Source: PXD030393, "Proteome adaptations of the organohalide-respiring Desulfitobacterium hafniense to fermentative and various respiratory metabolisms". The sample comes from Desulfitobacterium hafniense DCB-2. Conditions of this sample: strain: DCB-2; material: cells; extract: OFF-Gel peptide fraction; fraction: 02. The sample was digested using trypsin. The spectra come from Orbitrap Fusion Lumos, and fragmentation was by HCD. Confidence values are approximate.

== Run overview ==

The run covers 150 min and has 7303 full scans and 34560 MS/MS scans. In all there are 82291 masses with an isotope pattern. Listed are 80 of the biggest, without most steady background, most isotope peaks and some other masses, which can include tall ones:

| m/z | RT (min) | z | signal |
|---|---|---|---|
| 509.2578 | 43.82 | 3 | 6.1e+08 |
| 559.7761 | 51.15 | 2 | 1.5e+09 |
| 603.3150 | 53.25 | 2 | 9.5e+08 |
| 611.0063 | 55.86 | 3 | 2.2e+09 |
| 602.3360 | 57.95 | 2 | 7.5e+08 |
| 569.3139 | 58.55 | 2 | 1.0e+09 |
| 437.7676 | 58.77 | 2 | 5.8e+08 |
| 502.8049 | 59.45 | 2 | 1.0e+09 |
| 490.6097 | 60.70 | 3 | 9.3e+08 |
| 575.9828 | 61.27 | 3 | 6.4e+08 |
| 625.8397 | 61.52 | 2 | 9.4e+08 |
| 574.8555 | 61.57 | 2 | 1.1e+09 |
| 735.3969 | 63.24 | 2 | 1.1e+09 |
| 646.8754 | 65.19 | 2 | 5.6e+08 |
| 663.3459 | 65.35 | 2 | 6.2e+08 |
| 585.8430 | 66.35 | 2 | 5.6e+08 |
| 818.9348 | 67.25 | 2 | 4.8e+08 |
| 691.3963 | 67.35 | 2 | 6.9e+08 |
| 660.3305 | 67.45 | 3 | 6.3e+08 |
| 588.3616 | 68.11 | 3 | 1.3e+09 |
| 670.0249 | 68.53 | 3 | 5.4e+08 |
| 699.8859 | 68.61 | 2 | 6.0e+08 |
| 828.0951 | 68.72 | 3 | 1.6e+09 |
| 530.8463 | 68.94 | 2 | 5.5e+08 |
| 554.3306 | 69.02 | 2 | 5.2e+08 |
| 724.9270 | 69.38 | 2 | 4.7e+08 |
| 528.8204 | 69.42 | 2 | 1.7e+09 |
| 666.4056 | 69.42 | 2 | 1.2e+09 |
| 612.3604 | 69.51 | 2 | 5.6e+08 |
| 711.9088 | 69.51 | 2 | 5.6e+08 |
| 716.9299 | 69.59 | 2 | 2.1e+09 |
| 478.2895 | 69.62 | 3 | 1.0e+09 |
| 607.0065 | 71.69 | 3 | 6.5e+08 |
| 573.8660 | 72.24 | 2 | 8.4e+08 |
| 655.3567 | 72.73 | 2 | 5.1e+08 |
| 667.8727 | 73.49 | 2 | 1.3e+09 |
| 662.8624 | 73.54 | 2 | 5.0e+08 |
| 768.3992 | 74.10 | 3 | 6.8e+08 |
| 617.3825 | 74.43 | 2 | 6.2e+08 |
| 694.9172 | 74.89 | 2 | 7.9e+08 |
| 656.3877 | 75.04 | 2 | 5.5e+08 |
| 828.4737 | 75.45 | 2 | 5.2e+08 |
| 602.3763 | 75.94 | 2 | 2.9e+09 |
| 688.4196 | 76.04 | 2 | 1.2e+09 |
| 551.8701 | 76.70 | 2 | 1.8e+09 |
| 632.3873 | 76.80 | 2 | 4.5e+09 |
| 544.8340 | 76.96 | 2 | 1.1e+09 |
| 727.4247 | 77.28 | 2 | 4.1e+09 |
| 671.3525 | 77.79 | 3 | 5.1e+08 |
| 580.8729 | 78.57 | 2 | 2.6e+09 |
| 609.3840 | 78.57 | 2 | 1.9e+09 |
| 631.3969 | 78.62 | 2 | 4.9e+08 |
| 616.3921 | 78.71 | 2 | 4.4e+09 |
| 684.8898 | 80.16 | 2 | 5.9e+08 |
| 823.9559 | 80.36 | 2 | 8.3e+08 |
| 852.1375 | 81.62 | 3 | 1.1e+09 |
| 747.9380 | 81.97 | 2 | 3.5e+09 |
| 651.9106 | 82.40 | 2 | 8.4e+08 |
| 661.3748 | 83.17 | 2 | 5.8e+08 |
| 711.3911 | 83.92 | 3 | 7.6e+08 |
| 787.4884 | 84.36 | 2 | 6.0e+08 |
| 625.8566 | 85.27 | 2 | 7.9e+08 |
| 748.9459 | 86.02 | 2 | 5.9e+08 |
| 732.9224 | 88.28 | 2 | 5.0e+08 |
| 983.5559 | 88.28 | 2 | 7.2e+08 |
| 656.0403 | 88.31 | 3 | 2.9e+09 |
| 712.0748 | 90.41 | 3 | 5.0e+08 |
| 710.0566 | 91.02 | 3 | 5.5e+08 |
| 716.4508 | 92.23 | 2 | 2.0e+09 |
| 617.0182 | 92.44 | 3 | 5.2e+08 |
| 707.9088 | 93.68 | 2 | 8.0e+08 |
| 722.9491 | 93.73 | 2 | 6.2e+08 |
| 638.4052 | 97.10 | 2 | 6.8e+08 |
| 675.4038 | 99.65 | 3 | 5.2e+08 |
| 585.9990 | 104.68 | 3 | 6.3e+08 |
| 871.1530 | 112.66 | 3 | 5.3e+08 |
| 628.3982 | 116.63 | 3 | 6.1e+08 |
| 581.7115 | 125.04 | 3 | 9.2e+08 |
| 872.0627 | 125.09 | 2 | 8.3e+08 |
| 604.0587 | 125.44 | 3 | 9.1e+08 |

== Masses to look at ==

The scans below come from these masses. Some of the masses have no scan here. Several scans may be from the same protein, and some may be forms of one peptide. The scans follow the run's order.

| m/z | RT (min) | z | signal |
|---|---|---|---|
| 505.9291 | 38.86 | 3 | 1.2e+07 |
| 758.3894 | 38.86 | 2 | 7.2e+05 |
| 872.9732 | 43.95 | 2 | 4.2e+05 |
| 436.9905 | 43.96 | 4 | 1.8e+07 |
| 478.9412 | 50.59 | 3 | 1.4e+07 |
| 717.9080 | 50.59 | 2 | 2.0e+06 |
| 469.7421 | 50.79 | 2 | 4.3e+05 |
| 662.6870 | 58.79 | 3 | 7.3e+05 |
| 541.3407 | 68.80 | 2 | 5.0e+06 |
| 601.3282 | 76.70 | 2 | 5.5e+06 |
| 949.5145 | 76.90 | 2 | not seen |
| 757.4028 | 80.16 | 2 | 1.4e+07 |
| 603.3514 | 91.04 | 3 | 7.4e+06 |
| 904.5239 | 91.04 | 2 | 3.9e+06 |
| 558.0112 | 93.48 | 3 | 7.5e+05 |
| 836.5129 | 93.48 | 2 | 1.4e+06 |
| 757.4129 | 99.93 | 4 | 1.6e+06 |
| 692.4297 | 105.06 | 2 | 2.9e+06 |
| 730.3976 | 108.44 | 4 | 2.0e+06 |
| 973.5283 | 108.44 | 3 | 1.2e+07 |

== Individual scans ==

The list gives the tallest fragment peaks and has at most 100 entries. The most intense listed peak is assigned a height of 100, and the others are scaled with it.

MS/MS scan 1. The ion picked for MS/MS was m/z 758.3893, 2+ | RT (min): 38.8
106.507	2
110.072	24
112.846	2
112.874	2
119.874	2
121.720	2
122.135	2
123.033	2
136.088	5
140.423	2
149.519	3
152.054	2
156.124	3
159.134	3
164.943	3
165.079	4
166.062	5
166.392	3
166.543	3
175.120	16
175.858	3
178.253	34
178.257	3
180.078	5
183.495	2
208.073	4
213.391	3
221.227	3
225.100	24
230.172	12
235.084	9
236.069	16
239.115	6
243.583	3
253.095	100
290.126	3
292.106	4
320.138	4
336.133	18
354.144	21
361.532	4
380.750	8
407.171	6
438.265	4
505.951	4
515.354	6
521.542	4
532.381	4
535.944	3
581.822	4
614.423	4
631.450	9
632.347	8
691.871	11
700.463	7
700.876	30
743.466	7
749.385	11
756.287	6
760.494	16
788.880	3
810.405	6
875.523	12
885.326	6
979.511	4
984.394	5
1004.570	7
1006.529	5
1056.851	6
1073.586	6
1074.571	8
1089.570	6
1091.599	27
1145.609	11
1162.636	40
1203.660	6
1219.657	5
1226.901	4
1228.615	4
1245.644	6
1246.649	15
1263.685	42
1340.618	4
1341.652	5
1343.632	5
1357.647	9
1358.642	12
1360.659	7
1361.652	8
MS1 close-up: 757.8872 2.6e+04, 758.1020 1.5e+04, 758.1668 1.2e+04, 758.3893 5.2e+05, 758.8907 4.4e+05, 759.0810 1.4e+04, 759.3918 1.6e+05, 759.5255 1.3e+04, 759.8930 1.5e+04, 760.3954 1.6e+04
Annotated peaks:
* 175.120 = y1
* 532.381 = y2
* 631.450 = y3
* 760.494 = y4
* 875.523 = y5
* 438.265 = y5^2
* 1004.570 = y6
* 1091.599 = y7
* 1162.636 = y8
* 581.822 = y8^2
* 1263.685 = y9
* 632.347 = y9^2
* 700.876 = y10^2
* 253.095 = b2
* 354.144 = b3
* 756.287 = b7
* 885.326 = b8
* 984.394 = b9
* 1341.652 = b10
* 515.354 = y2-NH3
* 614.423 = y3-NH3
* 743.466 = y4-NH3
* 1073.586 = y7-H2O
* 1074.571 = y7-NH3
* 1145.609 = y8-NH3
* 1246.649 = y9-NH3
* 691.871 = y10-H2O^2
* 235.084 = b2-H2O
* 336.133 = b3-H2O
* 407.171 = b4-H2O
* 225.100 = a2
* 749.385 = p-H2O^2
* 239.115 = HT internal
* 110.072 = imm. H
* 230.172 = intact tag
What it could be: {"DHTASEDEVK(tmt)R": "secure"}
Source protein: Ribosome-recycling factor (frr, B8FRG2)

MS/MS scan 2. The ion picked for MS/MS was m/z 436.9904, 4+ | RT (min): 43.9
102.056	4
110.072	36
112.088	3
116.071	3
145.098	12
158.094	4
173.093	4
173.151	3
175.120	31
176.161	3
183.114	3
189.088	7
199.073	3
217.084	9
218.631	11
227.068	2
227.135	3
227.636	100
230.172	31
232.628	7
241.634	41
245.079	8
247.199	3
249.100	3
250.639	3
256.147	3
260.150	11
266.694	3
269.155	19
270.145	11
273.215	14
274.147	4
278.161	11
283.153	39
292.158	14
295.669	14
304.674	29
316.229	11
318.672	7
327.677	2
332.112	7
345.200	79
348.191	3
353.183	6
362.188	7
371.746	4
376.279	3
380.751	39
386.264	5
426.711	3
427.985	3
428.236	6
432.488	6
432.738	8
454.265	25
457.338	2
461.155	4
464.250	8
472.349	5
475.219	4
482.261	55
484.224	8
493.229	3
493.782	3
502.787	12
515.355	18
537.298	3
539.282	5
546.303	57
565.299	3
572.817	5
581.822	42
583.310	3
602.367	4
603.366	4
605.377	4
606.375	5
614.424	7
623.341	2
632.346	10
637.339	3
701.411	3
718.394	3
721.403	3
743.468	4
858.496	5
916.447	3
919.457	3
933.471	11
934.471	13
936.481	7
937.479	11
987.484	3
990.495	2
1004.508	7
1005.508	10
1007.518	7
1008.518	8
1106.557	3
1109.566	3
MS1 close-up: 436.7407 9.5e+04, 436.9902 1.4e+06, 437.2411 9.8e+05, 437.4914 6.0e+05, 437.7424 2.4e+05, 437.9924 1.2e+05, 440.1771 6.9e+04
Compared with scan 1, this peptide measures about 229.17 Da heavier. The peaks in common include scan 1's y1, y8^2 and y9^2. Moved by the same mass: scan 1's b2 to 482.261, b3 to 583.310.
Annotated peaks:
* 175.120 = y1
* 266.694 = y2^2
* 316.229 = y3^2
* 380.751 = y4^2
* 502.787 = y6^2
* 546.303 = y7^2
* 581.822 = y8^2
* 632.346 = y9^2
* 345.200 = b1
* 482.261 = b2
* 241.634 = b2^2
* 583.310 = b3
* 292.158 = b3^2
* 327.677 = b4^2
* 493.229 = b7^2
* 158.094 = y1-NH3
* 515.355 = y2-NH3
* 614.424 = y3-NH3
* 743.468 = y4-NH3
* 371.746 = y4-H2O^2
* 858.496 = y5-NH3
* 493.782 = y6-H2O^2
* 537.298 = y7-H2O^2
* 572.817 = y8-H2O^2
* 623.341 = y9-H2O^2
* 464.250 = b2-H2O
* 232.628 = b2-H2O^2
* 565.299 = b3-H2O
* 283.153 = b3-H2O^2
* 318.672 = b4-H2O^2
* 362.188 = b5-H2O^2
* 426.711 = b6-H2O^2
* 484.224 = b7-H2O^2
* 454.265 = a2
* 432.488 = p-H2O^4
* 432.738 = p-NH3^4
* 145.098 = TA-CO internal
* 173.093 = TA internal
* 189.088 = SE-CO internal
* 199.073 = SE-H2O internal
* 217.084 = SE internal
* 227.068 = ED-H2O internal
* 245.079 = ED internal
* 332.112 = SED internal
* 457.338 = VK(tmt) internal
* 461.155 = SEDE internal
* 701.411 = DEVK(tmt) internal
* 102.056 = imm. E
* 110.072 = imm. H
* 112.088 = imm. R-NH3
* 230.172 = intact tag
What it could be: {"(tmt)-DHTASEDEVK(tmt)R": "secure"}
Source protein: Ribosome-recycling factor (frr, B8FRG2)

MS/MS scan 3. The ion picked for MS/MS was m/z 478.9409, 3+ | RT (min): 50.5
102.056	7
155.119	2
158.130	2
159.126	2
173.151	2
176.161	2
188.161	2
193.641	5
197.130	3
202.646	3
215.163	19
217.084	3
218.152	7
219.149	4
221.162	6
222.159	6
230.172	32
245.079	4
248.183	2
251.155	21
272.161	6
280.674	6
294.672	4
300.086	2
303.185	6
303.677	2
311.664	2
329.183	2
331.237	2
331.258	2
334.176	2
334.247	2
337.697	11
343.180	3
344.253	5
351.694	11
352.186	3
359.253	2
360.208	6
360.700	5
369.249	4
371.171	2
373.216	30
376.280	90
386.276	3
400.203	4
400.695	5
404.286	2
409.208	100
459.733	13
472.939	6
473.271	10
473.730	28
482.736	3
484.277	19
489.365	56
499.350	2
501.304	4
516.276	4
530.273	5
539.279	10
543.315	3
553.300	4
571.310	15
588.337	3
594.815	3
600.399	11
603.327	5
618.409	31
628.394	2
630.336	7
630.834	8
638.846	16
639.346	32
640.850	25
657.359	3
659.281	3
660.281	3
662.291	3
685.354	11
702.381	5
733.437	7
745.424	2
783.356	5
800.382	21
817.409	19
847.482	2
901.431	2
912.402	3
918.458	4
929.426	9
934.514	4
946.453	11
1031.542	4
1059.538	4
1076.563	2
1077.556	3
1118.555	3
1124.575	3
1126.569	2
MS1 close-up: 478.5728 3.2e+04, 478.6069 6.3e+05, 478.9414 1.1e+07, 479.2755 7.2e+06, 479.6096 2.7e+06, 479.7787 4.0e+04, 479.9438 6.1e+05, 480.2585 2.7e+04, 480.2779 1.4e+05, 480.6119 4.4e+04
Annotated peaks:
* 376.280 = y1
* 489.365 = y2
* 618.409 = y3
* 733.437 = y4
* 847.482 = y5
* 934.514 = y6
* 386.276 = b1
* 193.641 = b1^2
* 501.304 = b2
* 251.155 = b2^2
* 588.337 = b3
* 294.672 = b3^2
* 702.381 = b4
* 351.694 = b4^2
* 817.409 = b5
* 409.208 = b5^2
* 946.453 = b6
* 473.730 = b6^2
* 1059.538 = b7
* 530.273 = b7^2
* 359.253 = y1-NH3
* 600.399 = y3-H2O
* 1031.542 = y7-H2O
* 484.277 = b2-NH3
* 571.310 = b3-NH3
* 685.354 = b4-NH3
* 343.180 = b4-NH3^2
* 800.382 = b5-NH3
* 400.203 = b5-H2O^2
* 400.695 = b5-NH3^2
* 929.426 = b6-NH3
* 918.458 = a6
* 472.939 = p-H2O^3
* 473.271 = p-NH3^3
* 217.084 = DE-CO internal
* 245.079 = DE internal
* 102.056 = imm. E
* 230.172 = intact tag
What it could be: {"(tmt)-RDSNDELK(tmt)": "secure"}
Source protein: Ribosome-recycling factor (frr, B8FRG2)

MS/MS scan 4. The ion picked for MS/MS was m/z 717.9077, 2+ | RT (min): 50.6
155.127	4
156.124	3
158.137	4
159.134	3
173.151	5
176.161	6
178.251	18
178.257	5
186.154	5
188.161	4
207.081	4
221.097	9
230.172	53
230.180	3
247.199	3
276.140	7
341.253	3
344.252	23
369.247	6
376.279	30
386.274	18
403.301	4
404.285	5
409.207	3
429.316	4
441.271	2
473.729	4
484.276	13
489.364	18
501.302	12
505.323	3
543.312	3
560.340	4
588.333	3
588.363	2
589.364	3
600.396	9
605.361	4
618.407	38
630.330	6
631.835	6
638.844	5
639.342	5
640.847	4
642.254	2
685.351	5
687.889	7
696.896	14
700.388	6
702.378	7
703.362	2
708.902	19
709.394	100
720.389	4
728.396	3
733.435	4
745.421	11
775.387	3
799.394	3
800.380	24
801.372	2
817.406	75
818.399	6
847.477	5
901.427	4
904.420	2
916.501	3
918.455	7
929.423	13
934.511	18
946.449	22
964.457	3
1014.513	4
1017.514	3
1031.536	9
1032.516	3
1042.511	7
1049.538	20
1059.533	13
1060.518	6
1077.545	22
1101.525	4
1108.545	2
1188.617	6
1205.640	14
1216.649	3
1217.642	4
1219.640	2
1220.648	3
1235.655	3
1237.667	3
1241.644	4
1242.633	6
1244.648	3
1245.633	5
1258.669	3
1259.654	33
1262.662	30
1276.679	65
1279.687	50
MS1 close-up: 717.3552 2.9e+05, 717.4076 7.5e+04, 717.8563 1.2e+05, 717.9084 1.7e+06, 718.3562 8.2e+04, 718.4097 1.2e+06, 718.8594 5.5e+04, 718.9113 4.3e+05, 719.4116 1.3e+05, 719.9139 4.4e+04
The same neutral mass as scan 3, at another charge and at about the same time. The peaks in common include scan 3's b6^2, b7, y1, y2, y3, y4, y5 and y6.
Annotated peaks:
* 376.279 = y1
* 489.364 = y2
* 618.407 = y3
* 733.435 = y4
* 847.477 = y5
* 934.511 = y6
* 1049.538 = y7
* 386.274 = b1
* 501.302 = b2
* 588.333 = b3
* 702.378 = b4
* 817.406 = b5
* 409.207 = b5^2
* 946.449 = b6
* 473.729 = b6^2
* 1059.533 = b7
* 600.396 = y3-H2O
* 916.501 = y6-H2O
* 1031.536 = y7-H2O
* 1032.516 = y7-NH3
* 484.276 = b2-NH3
* 685.351 = b4-NH3
* 799.394 = b5-H2O
* 800.380 = b5-NH3
* 929.423 = b6-NH3
* 1042.511 = b7-NH3
* 560.340 = a3
* 918.455 = a6
* 708.902 = p-H2O^2
* 709.394 = p-NH3^2
* 230.172 = intact tag
What it could be: {"(tmt)-RDSNDELK(tmt)": "secure"}
Source protein: Ribosome-recycling factor (frr, B8FRG2)

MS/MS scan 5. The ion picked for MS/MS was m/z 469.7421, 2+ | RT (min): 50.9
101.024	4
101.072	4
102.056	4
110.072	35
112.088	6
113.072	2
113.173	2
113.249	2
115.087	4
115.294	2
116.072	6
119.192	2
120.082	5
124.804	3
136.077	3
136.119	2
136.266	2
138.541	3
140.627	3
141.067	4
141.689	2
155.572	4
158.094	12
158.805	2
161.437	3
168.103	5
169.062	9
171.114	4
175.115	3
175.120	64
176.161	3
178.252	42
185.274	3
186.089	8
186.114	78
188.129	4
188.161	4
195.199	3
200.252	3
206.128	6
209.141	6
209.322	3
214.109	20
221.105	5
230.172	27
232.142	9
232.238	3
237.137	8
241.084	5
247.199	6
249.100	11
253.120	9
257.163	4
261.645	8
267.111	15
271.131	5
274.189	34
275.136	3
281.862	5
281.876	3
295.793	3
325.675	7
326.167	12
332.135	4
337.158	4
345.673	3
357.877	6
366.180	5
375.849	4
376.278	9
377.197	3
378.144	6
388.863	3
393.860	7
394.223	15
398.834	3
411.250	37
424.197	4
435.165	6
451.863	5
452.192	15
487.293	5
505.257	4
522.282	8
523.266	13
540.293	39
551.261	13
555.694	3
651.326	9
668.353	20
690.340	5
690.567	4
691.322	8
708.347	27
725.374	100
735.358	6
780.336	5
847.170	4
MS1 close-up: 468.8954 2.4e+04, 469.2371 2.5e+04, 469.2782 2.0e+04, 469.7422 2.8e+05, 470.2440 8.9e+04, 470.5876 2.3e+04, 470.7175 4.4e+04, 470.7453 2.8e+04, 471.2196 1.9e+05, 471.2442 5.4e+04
Annotated peaks: none made
What it could be: not identified

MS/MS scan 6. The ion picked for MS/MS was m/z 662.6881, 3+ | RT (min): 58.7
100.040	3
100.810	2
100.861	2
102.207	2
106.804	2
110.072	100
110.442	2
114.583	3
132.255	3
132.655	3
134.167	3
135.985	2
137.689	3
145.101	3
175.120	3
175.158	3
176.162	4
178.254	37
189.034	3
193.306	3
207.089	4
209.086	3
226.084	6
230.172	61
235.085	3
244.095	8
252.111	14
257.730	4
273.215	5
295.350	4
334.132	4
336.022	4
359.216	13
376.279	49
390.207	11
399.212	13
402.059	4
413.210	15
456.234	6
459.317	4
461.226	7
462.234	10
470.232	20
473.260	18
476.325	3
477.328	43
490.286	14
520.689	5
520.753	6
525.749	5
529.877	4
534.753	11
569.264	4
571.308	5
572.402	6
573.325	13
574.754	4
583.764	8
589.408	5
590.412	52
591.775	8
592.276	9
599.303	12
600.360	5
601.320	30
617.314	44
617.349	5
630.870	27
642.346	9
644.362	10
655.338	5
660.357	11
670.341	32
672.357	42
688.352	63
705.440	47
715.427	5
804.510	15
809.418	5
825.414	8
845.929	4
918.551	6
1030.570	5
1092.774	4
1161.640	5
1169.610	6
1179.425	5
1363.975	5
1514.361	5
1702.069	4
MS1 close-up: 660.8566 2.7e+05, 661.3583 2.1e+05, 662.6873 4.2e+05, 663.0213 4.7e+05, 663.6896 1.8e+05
Annotated peaks: none made
What it could be: unassigned

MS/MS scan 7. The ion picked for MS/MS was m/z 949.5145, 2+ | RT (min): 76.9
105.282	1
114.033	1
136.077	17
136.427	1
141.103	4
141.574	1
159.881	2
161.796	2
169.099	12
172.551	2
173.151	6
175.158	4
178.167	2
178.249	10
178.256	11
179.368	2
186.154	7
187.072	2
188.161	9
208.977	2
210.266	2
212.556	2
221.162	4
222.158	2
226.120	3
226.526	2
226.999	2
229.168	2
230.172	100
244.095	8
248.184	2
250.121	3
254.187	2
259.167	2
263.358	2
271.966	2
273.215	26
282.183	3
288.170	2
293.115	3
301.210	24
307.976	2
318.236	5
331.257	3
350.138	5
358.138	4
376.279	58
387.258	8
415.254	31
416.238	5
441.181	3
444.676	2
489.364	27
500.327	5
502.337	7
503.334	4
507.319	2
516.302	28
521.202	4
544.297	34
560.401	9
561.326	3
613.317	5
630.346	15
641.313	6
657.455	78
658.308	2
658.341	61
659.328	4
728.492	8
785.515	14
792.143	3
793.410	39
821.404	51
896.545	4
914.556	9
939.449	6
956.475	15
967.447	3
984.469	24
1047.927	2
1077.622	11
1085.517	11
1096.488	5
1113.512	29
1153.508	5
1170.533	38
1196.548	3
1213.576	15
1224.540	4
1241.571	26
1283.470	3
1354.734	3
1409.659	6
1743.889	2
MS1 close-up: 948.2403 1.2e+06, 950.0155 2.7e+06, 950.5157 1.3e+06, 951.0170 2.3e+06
Annotated peaks:
* 376.279 = y1
* 489.364 = y2
* 560.401 = y3
* 657.455 = y4
* 728.492 = y5
* 785.515 = y6
* 914.556 = y7
* 1077.622 = y8
* 1354.734 = y10
* 301.210 = b1
* 415.254 = b2
* 544.297 = b3
* 658.341 = b4
* 821.404 = b5
* 984.469 = b6
* 1113.512 = b7
* 1170.533 = b8
* 1241.571 = b9
* 1409.659 = b11
* 896.545 = y7-H2O
* 641.313 = b4-NH3
* 967.447 = b6-NH3
* 1096.488 = b7-NH3
* 1153.508 = b8-NH3
* 1224.540 = b9-NH3
* 273.215 = a1
* 387.258 = a2
* 516.302 = a3
* 630.346 = a4
* 793.410 = a5
* 956.475 = a6
* 1085.517 = a7
* 1213.576 = a9
* 141.103 = AP-CO internal
* 169.099 = AP internal
* 187.072 = EG internal
* 226.120 = GAP internal
* 244.095 = NE internal
* 282.183 = PAI internal
* 293.115 = YE internal
* 350.138 = YEG internal
* 358.138 = NEN internal
* 441.181 = NYY internal
* 521.202 = NENY internal
* 136.077 = imm. Y
* 230.172 = intact tag
What it could be: {"(tmt)-ANENYYEGAPAIK(tmt)": "secure"}
Source protein: Extracellular solute-binding protein family 5 (Dhaf_0331, B8G0X9)

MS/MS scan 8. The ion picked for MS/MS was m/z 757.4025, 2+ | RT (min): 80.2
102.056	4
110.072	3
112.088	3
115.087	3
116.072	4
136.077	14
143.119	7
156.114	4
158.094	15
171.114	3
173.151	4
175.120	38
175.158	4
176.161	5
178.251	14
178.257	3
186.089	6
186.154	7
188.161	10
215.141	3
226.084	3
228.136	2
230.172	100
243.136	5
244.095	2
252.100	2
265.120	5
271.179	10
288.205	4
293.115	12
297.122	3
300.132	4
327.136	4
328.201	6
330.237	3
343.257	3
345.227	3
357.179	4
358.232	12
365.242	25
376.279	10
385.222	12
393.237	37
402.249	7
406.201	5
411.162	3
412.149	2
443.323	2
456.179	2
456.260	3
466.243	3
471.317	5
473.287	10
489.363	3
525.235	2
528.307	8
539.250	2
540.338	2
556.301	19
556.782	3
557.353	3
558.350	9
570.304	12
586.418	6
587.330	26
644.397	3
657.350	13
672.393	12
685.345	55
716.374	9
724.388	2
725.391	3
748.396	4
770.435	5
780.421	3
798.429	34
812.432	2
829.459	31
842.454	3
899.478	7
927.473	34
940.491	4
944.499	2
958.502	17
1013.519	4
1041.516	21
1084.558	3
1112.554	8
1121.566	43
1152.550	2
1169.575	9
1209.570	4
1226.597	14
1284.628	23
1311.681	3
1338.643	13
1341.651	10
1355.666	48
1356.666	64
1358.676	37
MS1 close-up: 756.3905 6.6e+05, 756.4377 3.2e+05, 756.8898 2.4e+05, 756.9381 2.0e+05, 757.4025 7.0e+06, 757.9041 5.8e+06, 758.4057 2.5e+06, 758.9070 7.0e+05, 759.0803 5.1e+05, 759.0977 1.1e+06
Annotated peaks:
* 175.120 = y1
* 288.205 = y2
* 345.227 = y3
* 402.249 = y4
* 473.287 = y5
* 587.330 = y6
* 716.374 = y7
* 829.459 = y8
* 958.502 = y9
* 1121.566 = y10
* 393.237 = b1
* 556.301 = b2
* 685.345 = b3
* 798.429 = b4
* 927.473 = b5
* 1041.516 = b6
* 1112.554 = b7
* 1169.575 = b8
* 1226.597 = b9
* 158.094 = y1-NH3
* 271.179 = y2-NH3
* 328.201 = y3-NH3
* 385.222 = y4-NH3
* 456.260 = y5-NH3
* 570.304 = y6-NH3
* 812.432 = y8-NH3
* 940.491 = y9-H2O
* 780.421 = b4-H2O
* 1152.550 = b8-NH3
* 1209.570 = b9-NH3
* 365.242 = a1
* 528.307 = a2
* 657.350 = a3
* 770.435 = a4
* 899.478 = a5
* 1013.519 = a6
* 1084.558 = a7
* 748.396 = p-H2O^2
* 143.119 = GI-CO internal
* 171.114 = GI internal
* 186.089 = NA internal
* 215.141 = EL-CO internal
* 226.084 = EN-H2O internal
* 228.136 = GGI internal
* 243.136 = EL internal
* 244.095 = EN internal
* 265.120 = YE-CO internal
* 293.115 = YE internal
* 300.132 = NAGG internal
* 357.179 = LEN internal
* 406.201 = YEL internal
* 102.056 = imm. E
* 112.088 = imm. R-NH3
* 136.077 = imm. Y
* 230.172 = intact tag
What it could be: {"(tmt)-YYELENAGGIR": "secure"}
Source protein: RNA polymerase, sigma-24 subunit, ECF subfamily (Dhaf_2838, B8FXE3)

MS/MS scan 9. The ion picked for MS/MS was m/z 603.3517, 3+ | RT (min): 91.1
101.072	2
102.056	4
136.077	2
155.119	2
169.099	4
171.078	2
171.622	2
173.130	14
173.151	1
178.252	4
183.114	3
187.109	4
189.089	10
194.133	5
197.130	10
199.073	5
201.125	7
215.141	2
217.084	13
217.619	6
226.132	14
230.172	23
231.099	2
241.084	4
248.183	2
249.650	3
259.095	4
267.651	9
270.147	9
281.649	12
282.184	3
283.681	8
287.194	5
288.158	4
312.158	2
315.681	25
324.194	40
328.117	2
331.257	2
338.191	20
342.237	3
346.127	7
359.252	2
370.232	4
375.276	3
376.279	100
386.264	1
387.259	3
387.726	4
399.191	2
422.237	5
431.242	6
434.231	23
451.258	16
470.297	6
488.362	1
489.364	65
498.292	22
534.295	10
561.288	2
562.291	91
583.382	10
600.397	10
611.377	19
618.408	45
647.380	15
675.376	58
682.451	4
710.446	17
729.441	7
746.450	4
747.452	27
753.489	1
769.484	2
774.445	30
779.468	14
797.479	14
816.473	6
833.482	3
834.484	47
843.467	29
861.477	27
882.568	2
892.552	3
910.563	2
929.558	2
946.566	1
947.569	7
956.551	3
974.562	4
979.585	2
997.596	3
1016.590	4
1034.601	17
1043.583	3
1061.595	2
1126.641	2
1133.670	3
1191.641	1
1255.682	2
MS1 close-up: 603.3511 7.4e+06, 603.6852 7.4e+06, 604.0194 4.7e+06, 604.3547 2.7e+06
Annotated peaks:
* 376.279 = y1
* 489.364 = y2
* 618.408 = y3
* 747.452 = y4
* 834.484 = y5
* 947.569 = y6
* 1034.601 = y7
* 1133.670 = y8
* 287.194 = b1
* 434.231 = b2
* 562.291 = b3
* 675.376 = b4
* 774.445 = b5
* 861.477 = b6
* 974.562 = b7
* 1061.595 = b8
* 359.252 = y1-NH3
* 600.397 = y3-H2O
* 729.441 = y4-H2O
* 816.473 = y5-H2O
* 929.558 = y6-H2O
* 1016.590 = y7-H2O
* 370.232 = b2-CH4SO
* 498.292 = b3-CH4SO
* 611.377 = b4-CH4SO
* 710.446 = b5-CH4SO
* 797.479 = b6-CH4SO
* 843.467 = b6-H2O
* 910.563 = b7-CH4SO
* 956.551 = b7-H2O
* 997.596 = b8-CH4SO
* 1043.583 = b8-H2O
* 1126.641 = b9-CH4SO
* 1255.682 = b10-CH4SO
* 534.295 = a3
* 647.380 = a4
* 746.450 = a5
* 833.482 = a6
* 946.566 = a7
* 169.099 = VS-H2O internal
* 173.130 = SL-CO internal
* 183.114 = SL-H2O internal
* 187.109 = VS internal
* 189.089 = SE-CO internal
* 199.073 = SE-H2O internal
* 201.125 = SL internal
* 217.084 = SE internal
* 231.099 = EE-CO internal
* 241.084 = EE-H2O internal
* 259.095 = EE internal
* 270.147 = SLS-H2O internal
* 288.158 = SLS internal
* 328.117 = SEE-H2O internal
* 346.127 = SEE internal
* 101.072 = imm. Q
* 102.056 = imm. E
* 230.172 = intact tag
What it could be: {"(tmt)-GM(ox)QIVSLSEEIK(tmt)": "secure"}
Source protein: RNA polymerase, sigma-24 subunit, ECF subfamily (Dhaf_2838, B8FXE3)

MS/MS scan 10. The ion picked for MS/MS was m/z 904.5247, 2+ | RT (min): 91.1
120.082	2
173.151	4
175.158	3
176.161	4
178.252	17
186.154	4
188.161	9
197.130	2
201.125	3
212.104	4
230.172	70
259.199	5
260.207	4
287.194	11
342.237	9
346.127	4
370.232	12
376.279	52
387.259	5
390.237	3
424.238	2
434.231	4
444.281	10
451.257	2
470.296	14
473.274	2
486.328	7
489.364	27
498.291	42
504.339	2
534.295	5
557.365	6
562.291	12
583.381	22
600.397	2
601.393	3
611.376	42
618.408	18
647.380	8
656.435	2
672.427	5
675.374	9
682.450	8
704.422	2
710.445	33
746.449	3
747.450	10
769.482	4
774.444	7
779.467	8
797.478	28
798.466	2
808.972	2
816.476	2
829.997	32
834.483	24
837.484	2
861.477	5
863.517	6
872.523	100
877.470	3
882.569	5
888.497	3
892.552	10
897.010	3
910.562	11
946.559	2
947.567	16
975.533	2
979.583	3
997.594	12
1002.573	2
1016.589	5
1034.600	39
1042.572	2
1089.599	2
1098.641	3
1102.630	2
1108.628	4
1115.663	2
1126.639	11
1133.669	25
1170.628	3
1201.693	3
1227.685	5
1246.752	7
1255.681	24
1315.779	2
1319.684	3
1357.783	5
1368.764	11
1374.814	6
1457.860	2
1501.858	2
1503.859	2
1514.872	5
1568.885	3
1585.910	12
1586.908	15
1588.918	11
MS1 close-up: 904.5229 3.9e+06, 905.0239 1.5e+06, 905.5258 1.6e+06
The same neutral mass as scan 9, in a different charge state and at about the same time. The peaks in common include scan 9's y1, y2, y3, y4, y5, y6, y7 and y8.
Annotated peaks:
* 376.279 = y1
* 489.364 = y2
* 618.408 = y3
* 747.450 = y4
* 834.483 = y5
* 947.567 = y6
* 1034.600 = y7
* 1133.669 = y8
* 1246.752 = y9
* 1374.814 = y10
* 287.194 = b1
* 434.231 = b2
* 562.291 = b3
* 675.374 = b4
* 774.444 = b5
* 861.477 = b6
* 1319.684 = b10
* 600.397 = y3-H2O
* 816.476 = y5-H2O
* 1016.589 = y7-H2O
* 1115.663 = y8-H2O
* 1357.783 = y10-NH3
* 1457.860 = y11-CH4SO
* 370.232 = b2-CH4SO
* 498.291 = b3-CH4SO
* 611.376 = b4-CH4SO
* 710.445 = b5-CH4SO
* 797.478 = b6-CH4SO
* 910.562 = b7-CH4SO
* 997.594 = b8-CH4SO
* 1126.639 = b9-CH4SO
* 1255.681 = b10-CH4SO
* 1368.764 = b11-CH4SO
* 259.199 = a1
* 534.295 = a3
* 647.380 = a4
* 746.449 = a5
* 872.523 = p-CH4SO^2
* 346.127 = SEE internal
* 230.172 = intact tag
What it could be: {"(tmt)-GM(ox)QIVSLSEEIK(tmt)": "secure"}
Source protein: RNA polymerase, sigma-24 subunit, ECF subfamily (Dhaf_2838, B8FXE3)

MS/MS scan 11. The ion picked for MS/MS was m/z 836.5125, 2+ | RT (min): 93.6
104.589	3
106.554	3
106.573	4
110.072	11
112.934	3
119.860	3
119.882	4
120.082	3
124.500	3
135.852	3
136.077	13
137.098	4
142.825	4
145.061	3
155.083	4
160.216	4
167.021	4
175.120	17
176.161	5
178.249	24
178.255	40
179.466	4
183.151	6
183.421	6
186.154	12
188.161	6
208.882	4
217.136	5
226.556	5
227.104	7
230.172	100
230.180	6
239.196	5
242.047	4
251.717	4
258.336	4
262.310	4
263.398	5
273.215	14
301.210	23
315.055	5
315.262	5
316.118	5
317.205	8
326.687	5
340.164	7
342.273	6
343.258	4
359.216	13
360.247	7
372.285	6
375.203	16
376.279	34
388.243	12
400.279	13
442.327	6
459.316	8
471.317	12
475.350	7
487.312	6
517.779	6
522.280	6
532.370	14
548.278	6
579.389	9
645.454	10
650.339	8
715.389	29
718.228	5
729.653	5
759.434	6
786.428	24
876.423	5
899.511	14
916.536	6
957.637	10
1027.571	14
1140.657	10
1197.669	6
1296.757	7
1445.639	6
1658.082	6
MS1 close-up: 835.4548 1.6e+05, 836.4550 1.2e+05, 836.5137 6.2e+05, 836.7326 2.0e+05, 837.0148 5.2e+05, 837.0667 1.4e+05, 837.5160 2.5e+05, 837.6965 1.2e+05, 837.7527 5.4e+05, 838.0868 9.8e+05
Annotated peaks:
* 376.279 = y1
* 475.350 = y2
* 532.370 = y3
* 645.454 = y4
* 957.637 = y7
* 301.210 = b1
* 400.279 = b2
* 471.317 = b3
* 715.389 = b5
* 786.428 = b6
* 899.511 = b7
* 1027.571 = b8
* 1140.657 = b9
* 1197.669 = b10
* 1296.757 = b11
* 273.215 = a1
* 372.285 = a2
* 316.118 = AED internal
* 230.172 = intact tag
What it could be: {"(tmt)-AVAEDALQLGVK(tmt)": "secure"}
Source protein: Extracellular solute-binding protein family 5 (Dhaf_0331, B8G0X9)

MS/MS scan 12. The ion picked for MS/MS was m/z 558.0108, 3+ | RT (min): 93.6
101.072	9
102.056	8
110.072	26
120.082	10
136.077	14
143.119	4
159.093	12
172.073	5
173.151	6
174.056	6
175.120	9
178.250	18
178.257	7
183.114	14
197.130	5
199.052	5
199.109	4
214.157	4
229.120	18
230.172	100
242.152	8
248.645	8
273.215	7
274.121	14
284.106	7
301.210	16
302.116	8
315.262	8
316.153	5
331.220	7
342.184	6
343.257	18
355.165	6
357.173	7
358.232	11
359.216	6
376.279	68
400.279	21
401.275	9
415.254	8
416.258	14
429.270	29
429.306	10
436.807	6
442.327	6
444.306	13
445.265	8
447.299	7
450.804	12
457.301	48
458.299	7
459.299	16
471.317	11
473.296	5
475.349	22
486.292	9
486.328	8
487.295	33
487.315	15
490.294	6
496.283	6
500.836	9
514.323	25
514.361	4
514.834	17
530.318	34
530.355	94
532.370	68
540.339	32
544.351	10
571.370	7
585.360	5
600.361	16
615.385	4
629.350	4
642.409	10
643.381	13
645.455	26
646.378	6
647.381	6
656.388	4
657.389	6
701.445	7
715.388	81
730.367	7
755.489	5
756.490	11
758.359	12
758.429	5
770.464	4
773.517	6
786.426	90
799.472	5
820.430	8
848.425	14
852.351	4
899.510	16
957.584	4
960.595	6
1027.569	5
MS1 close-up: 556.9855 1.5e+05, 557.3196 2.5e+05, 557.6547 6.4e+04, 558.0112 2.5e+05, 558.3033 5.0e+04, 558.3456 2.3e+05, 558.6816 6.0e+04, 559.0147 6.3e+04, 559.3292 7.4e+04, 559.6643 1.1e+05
The same neutral mass as scan 11, in a different charge state and at about the same time. Shared peaks include scan 11's b5, b6, b7, b8, y1, y2, y3 and y4.
Annotated peaks:
* 376.279 = y1
* 475.349 = y2
* 532.370 = y3
* 645.455 = y4
* 773.517 = y5
* 301.210 = b1
* 400.279 = b2
* 471.317 = b3
* 600.361 = b4
* 715.388 = b5
* 786.426 = b6
* 899.510 = b7
* 1027.569 = b8
* 514.361 = y3-H2O
* 756.490 = y5-NH3
* 273.215 = a1
* 758.429 = a6
* 101.072 = imm. Q
* 102.056 = imm. E
* 230.172 = intact tag
What it could be: {"(tmt)-AVAEDALQLGVK(tmt)": "secure"}
Source protein: Extracellular solute-binding protein family 5 (Dhaf_0331, B8G0X9)

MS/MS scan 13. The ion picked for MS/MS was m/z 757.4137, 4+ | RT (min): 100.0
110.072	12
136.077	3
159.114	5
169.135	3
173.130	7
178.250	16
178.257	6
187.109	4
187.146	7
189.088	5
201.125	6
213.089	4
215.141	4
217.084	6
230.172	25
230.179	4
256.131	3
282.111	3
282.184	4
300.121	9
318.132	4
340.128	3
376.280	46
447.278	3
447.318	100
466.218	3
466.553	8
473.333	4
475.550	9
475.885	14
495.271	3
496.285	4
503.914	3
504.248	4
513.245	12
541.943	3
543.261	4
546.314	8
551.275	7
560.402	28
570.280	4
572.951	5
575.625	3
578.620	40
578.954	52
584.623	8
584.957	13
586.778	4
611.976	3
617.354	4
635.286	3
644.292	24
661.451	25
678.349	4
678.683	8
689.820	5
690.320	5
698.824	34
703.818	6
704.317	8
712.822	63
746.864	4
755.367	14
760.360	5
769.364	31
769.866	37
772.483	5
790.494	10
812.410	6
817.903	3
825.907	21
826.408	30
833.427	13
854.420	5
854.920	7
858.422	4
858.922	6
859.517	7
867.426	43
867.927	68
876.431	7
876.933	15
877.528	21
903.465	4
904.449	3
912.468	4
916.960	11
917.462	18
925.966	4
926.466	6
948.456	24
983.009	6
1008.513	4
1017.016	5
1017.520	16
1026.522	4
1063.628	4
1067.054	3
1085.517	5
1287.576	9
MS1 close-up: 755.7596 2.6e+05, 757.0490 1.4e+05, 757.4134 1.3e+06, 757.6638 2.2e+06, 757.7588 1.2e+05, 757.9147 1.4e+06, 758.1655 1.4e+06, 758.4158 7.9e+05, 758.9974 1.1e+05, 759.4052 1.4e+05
Annotated peaks:
* 376.280 = y1
* 447.318 = y2
* 560.402 = y3
* 661.451 = y4
* 790.494 = y5
* 877.528 = y6
* 1063.628 = y8
* 546.314 = b3
* 617.354 = b4
* 833.427 = b6
* 948.456 = b7
* 1085.517 = b8
* 543.261 = b8^2
* 586.778 = b9^2
* 1287.576 = b10
* 644.292 = b10^2
* 712.822 = b11^2
* 475.550 = b11^3
* 769.364 = b12^2
* 513.245 = b12^3
* 825.907 = b13^2
* 876.431 = b14^2
* 584.623 = b14^3
* 925.966 = b15^2
* 772.483 = y5-H2O
* 859.517 = y6-H2O
* 635.286 = b10-H2O^2
* 703.818 = b11-H2O^2
* 760.360 = b12-H2O^2
* 867.426 = b14-H2O^2
* 916.960 = b15-H2O^2
* 1017.016 = b17-H2O^2
* 1017.520 = b17-NH3^2
* 1067.054 = b18-NH3^2
* 159.114 = SV-CO internal
* 173.130 = TV-CO internal
* 187.109 = SV internal
* 187.146 = LT-CO internal
* 189.088 = TD-CO internal
* 201.125 = TV internal
* 215.141 = LT internal
* 217.084 = TD internal
* 300.121 = SET-H2O internal
* 318.132 = SET internal
* 340.128 = DHS internal
* 110.072 = imm. H
* 230.172 = intact tag
* 475.885 = b11^3+i
* 584.957 = b14^3+i
* 704.317 = b11-H2O^2+i
* 769.866 = b12^2+i
* 826.408 = b13^2+i
* 867.927 = b14-H2O^2+i
* 876.933 = b14^2+i
* 917.462 = b15-H2O^2+i
* 926.466 = b15^2+i
What it could be: {"(tmt)-STQATDDHSDHLLTVLSVSETLAK(tmt)": "secure"}
Source protein: RNA polymerase, sigma-24 subunit, ECF subfamily (Dhaf_2838, B8FXE3)

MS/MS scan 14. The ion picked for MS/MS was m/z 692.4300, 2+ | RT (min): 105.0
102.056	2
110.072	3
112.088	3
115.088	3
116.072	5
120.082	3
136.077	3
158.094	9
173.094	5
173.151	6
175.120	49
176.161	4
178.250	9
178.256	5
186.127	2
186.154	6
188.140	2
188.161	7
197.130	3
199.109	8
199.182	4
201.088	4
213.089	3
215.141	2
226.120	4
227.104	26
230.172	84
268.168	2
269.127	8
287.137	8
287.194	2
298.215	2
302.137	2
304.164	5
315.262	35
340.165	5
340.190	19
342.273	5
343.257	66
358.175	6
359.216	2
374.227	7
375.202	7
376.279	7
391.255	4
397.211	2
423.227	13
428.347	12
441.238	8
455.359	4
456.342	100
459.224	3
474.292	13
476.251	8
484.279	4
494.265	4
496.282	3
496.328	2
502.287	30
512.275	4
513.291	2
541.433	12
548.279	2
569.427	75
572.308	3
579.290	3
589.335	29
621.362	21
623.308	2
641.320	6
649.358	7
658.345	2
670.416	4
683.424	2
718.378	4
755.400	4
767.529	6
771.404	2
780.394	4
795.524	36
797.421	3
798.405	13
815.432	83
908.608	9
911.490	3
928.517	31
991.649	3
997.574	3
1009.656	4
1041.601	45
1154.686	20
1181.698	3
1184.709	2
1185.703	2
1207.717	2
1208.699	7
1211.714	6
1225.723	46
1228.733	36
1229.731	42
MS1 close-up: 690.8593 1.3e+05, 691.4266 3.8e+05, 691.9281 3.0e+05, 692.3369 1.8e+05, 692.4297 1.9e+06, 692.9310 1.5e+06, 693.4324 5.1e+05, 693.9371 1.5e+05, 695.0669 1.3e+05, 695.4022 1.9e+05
Annotated peaks:
* 175.120 = y1
* 304.164 = y2
* 375.202 = y3
* 476.251 = y4
* 589.335 = y5
* 718.378 = y6
* 815.432 = y7
* 928.517 = y8
* 1041.601 = y9
* 343.257 = b1
* 456.342 = b2
* 569.427 = b3
* 795.524 = b5
* 908.608 = b6
* 1009.656 = b7
* 158.094 = y1-NH3
* 287.137 = y2-NH3
* 358.175 = y3-NH3
* 459.224 = y4-NH3
* 572.308 = y5-NH3
* 797.421 = y7-H2O
* 798.405 = y7-NH3
* 911.490 = y8-NH3
* 991.649 = b7-H2O
* 315.262 = a1
* 428.347 = a2
* 541.433 = a3
* 767.529 = a5
* 683.424 = p-H2O^2
* 173.094 = TA internal
* 197.130 = LT-H2O internal
* 199.109 = PQ(deam)-CO internal
* 201.088 = AE internal
* 215.141 = LT internal
* 227.104 = PQ(deam) internal
* 302.137 = TAE internal
* 340.190 = IPQ(deam) internal
* 441.238 = PQ(deam)LT internal
* 512.275 = PQ(deam)LTA internal
* 641.320 = PQ(deam)LTAE internal
* 102.056 = imm. E
* 112.088 = imm. R-NH3
* 230.172 = intact tag
What it could be: {"(tmt)-LLIPQ(deam)LTAER": "secure"}
Source protein: Ribosome-recycling factor (frr, B8FRG2)

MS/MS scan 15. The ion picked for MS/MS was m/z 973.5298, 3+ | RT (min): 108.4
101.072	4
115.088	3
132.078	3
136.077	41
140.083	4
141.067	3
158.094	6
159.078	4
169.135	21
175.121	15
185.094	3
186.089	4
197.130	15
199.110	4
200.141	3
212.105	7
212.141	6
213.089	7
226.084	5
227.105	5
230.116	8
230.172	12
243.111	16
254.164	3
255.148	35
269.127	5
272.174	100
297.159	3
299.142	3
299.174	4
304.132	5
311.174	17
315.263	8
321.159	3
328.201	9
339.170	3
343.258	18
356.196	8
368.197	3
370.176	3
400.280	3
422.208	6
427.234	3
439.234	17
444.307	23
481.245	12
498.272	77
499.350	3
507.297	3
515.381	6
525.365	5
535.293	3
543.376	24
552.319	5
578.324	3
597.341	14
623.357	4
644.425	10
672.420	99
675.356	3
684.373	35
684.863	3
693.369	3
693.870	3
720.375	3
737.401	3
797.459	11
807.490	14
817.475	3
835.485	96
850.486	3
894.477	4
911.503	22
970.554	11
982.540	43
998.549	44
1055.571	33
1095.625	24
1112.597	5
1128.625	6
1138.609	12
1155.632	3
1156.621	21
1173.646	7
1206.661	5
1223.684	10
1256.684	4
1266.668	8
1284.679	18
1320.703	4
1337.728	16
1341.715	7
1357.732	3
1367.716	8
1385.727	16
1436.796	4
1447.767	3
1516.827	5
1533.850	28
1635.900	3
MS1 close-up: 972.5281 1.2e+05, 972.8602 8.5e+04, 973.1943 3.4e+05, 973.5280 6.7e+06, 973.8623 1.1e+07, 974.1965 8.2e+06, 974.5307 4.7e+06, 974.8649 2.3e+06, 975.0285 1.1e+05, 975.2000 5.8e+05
Annotated peaks:
* 175.121 = y1
* 272.174 = y2
* 498.272 = y4
* 597.341 = y5
* 299.174 = y5^2
* 684.373 = y6
* 797.459 = y7
* 911.503 = y8
* 982.540 = y9
* 1095.625 = y10
* 1223.684 = y11
* 1337.728 = y12
* 1436.796 = y13
* 1533.850 = y14
* 343.258 = b1
* 444.307 = b2
* 543.376 = b3
* 672.420 = b4
* 835.485 = b5
* 998.549 = b6
* 1055.571 = b7
* 1156.621 = b8
* 1284.679 = b9
* 1385.727 = b10
* 158.094 = y1-NH3
* 254.164 = y2-H2O
* 255.148 = y2-NH3
* 481.245 = y4-NH3
* 894.477 = y8-NH3
* 1206.661 = y11-NH3
* 1320.703 = y12-NH3
* 1516.827 = y14-NH3
* 525.365 = b3-H2O
* 817.475 = b5-H2O
* 1138.609 = b8-H2O
* 1266.668 = b9-H2O
* 1367.716 = b10-H2O
* 315.263 = a1
* 515.381 = a3
* 644.425 = a4
* 807.490 = a5
* 970.554 = a6
* 1128.625 = a8
* 1256.684 = a9
* 1357.732 = a10
* 141.067 = GT-H2O internal
* 159.078 = GT internal
* 169.135 = PV-CO internal
* 186.089 = AN internal
* 197.130 = PV internal
* 199.110 = TP internal
* 212.105 = TQ-H2O internal
* 227.105 = PE internal
* 230.116 = TQ internal
* 243.111 = NQ internal
* 311.174 = PVN internal
* 356.196 = NQL internal
* 427.234 = NQLA internal
* 439.234 = PVNQ internal
* 552.319 = PVNQL internal
* 623.357 = PVNQLA internal
* 101.072 = imm. Q
* 136.077 = imm. Y
* 230.172 = intact tag
What it could be: {"(tmt)-ITVEYYGTQTPVNQLANISVPEPR": "secure"}
Source protein: Ribosome-recycling factor (frr, B8FRG2)

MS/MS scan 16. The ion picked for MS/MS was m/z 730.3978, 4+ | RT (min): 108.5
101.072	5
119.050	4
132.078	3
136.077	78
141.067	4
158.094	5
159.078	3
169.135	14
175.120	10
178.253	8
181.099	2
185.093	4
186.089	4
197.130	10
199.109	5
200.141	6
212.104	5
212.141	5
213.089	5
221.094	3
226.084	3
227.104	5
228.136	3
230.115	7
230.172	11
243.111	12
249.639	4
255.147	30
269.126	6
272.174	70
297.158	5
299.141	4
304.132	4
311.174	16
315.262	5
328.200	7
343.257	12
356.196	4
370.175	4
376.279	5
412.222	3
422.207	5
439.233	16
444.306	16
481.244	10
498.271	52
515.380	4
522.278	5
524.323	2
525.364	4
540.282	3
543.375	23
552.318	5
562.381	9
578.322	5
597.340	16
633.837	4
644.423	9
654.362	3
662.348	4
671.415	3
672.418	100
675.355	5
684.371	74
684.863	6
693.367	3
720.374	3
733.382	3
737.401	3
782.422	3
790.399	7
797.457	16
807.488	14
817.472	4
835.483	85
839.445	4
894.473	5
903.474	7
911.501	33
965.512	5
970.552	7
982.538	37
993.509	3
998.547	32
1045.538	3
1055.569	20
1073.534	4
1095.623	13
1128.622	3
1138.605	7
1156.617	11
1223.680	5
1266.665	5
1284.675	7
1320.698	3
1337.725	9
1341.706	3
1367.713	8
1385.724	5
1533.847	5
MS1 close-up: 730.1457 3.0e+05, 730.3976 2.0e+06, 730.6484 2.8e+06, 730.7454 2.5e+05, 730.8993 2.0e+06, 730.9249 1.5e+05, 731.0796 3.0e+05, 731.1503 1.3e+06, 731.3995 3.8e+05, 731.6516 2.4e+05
Same neutral mass as scan 15, at another charge and at about the same time. Shared peaks include scan 15's y6, y7, y8, y9, y10, y11, y12 and y14.
Annotated peaks:
* 175.120 = y1
* 272.174 = y2
* 498.271 = y4
* 249.639 = y4^2
* 597.340 = y5
* 684.371 = y6
* 797.457 = y7
* 911.501 = y8
* 982.538 = y9
* 1095.623 = y10
* 1223.680 = y11
* 1337.725 = y12
* 1533.847 = y14
* 343.257 = b1
* 444.306 = b2
* 543.375 = b3
* 672.418 = b4
* 835.483 = b5
* 998.547 = b6
* 1055.569 = b7
* 1156.617 = b8
* 1284.675 = b9
* 1385.724 = b10
* 158.094 = y1-NH3
* 255.147 = y2-NH3
* 481.244 = y4-NH3
* 894.473 = y8-NH3
* 965.512 = y9-NH3
* 1320.698 = y12-NH3
* 525.364 = b3-H2O
* 817.472 = b5-H2O
* 1138.605 = b8-H2O
* 1266.665 = b9-H2O
* 1367.713 = b10-H2O
* 315.262 = a1
* 515.380 = a3
* 644.423 = a4
* 807.488 = a5
* 970.552 = a6
* 1128.622 = a8
* 141.067 = GT-H2O internal
* 159.078 = GT internal
* 169.135 = PV-CO internal
* 181.099 = TP-H2O internal
* 186.089 = AN internal
* 197.130 = PV internal
* 199.109 = TP internal
* 200.141 = NI-CO internal
* 212.104 = TQ-H2O internal
* 221.094 = YG internal
* 227.104 = PE internal
* 228.136 = NI internal
* 230.115 = TQ internal
* 243.111 = NQ internal
* 311.174 = PVN internal
* 356.196 = NQL internal
* 412.222 = TPVN internal
* 439.233 = PVNQ internal
* 552.318 = PVNQL internal
* 101.072 = imm. Q
* 136.077 = imm. Y
* 230.172 = intact tag
What it could be: {"(tmt)-ITVEYYGTQTPVNQLANISVPEPR": "secure"}
Source protein: Ribosome-recycling factor (frr, B8FRG2)

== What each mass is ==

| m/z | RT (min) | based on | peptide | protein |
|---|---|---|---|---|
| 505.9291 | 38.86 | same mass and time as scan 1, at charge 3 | DHTASEDEVK(tmt)R | frr |
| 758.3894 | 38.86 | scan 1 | DHTASEDEVK(tmt)R | frr |
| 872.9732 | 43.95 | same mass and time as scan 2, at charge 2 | (tmt)-DHTASEDEVK(tmt)R | frr |
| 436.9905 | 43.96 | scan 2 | (tmt)-DHTASEDEVK(tmt)R | frr |
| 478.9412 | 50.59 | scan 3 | (tmt)-RDSNDELK(tmt) | frr |
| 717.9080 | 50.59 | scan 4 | (tmt)-RDSNDELK(tmt) | frr |
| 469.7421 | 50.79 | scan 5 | unassigned | - |
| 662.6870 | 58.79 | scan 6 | unassigned | - |
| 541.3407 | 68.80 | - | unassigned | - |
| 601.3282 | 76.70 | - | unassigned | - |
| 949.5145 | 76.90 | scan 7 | (tmt)-ANENYYEGAPAIK(tmt) | Extracellular solute-binding protein family 5 (B8G0X9) |
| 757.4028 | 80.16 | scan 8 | (tmt)-YYELENAGGIR | RNA polymerase, sigma-24 subunit, ECF subfamily (B8FXE3) |
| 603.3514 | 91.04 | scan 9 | (tmt)-GM(ox)QIVSLSEEIK(tmt) | RNA polymerase, sigma-24 subunit, ECF subfamily (B8FXE3) |
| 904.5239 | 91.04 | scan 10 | (tmt)-GM(ox)QIVSLSEEIK(tmt) | RNA polymerase, sigma-24 subunit, ECF subfamily (B8FXE3) |
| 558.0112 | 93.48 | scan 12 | (tmt)-AVAEDALQLGVK(tmt) | Extracellular solute-binding protein family 5 (B8G0X9) |
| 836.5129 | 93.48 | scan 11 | (tmt)-AVAEDALQLGVK(tmt) | Extracellular solute-binding protein family 5 (B8G0X9) |
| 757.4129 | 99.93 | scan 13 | (tmt)-STQATDDHSDHLLTVLSVSETLAK(tmt) | RNA polymerase, sigma-24 subunit, ECF subfamily (B8FXE3) |
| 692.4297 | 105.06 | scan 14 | (tmt)-LLIPQ(deam)LTAER | frr |
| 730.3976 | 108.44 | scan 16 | (tmt)-ITVEYYGTQTPVNQLANISVPEPR | frr |
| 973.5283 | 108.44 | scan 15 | (tmt)-ITVEYYGTQTPVNQLANISVPEPR | frr |

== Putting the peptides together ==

- Scans 1, 2, 3, 4, 14, 15 and 16: 4 peptides of Ribosome-recycling factor (frr, B8FRG2). These scans cover residues 40-63, 100-109, 133-140 and 145-155 of its 185 residues.
- Scans 7, 11 and 12: 2 peptides of Extracellular solute-binding protein family 5 (Dhaf_0331, B8G0X9). These scans cover residues 212-224 and 397-408 of its 542 residues.
- Scans 8, 9, 10 and 13: 3 peptides of RNA polymerase, sigma-24 subunit, ECF subfamily (Dhaf_2838, B8FXE3). These scans cover residues 77-112 and 159-169 of its 169 residues.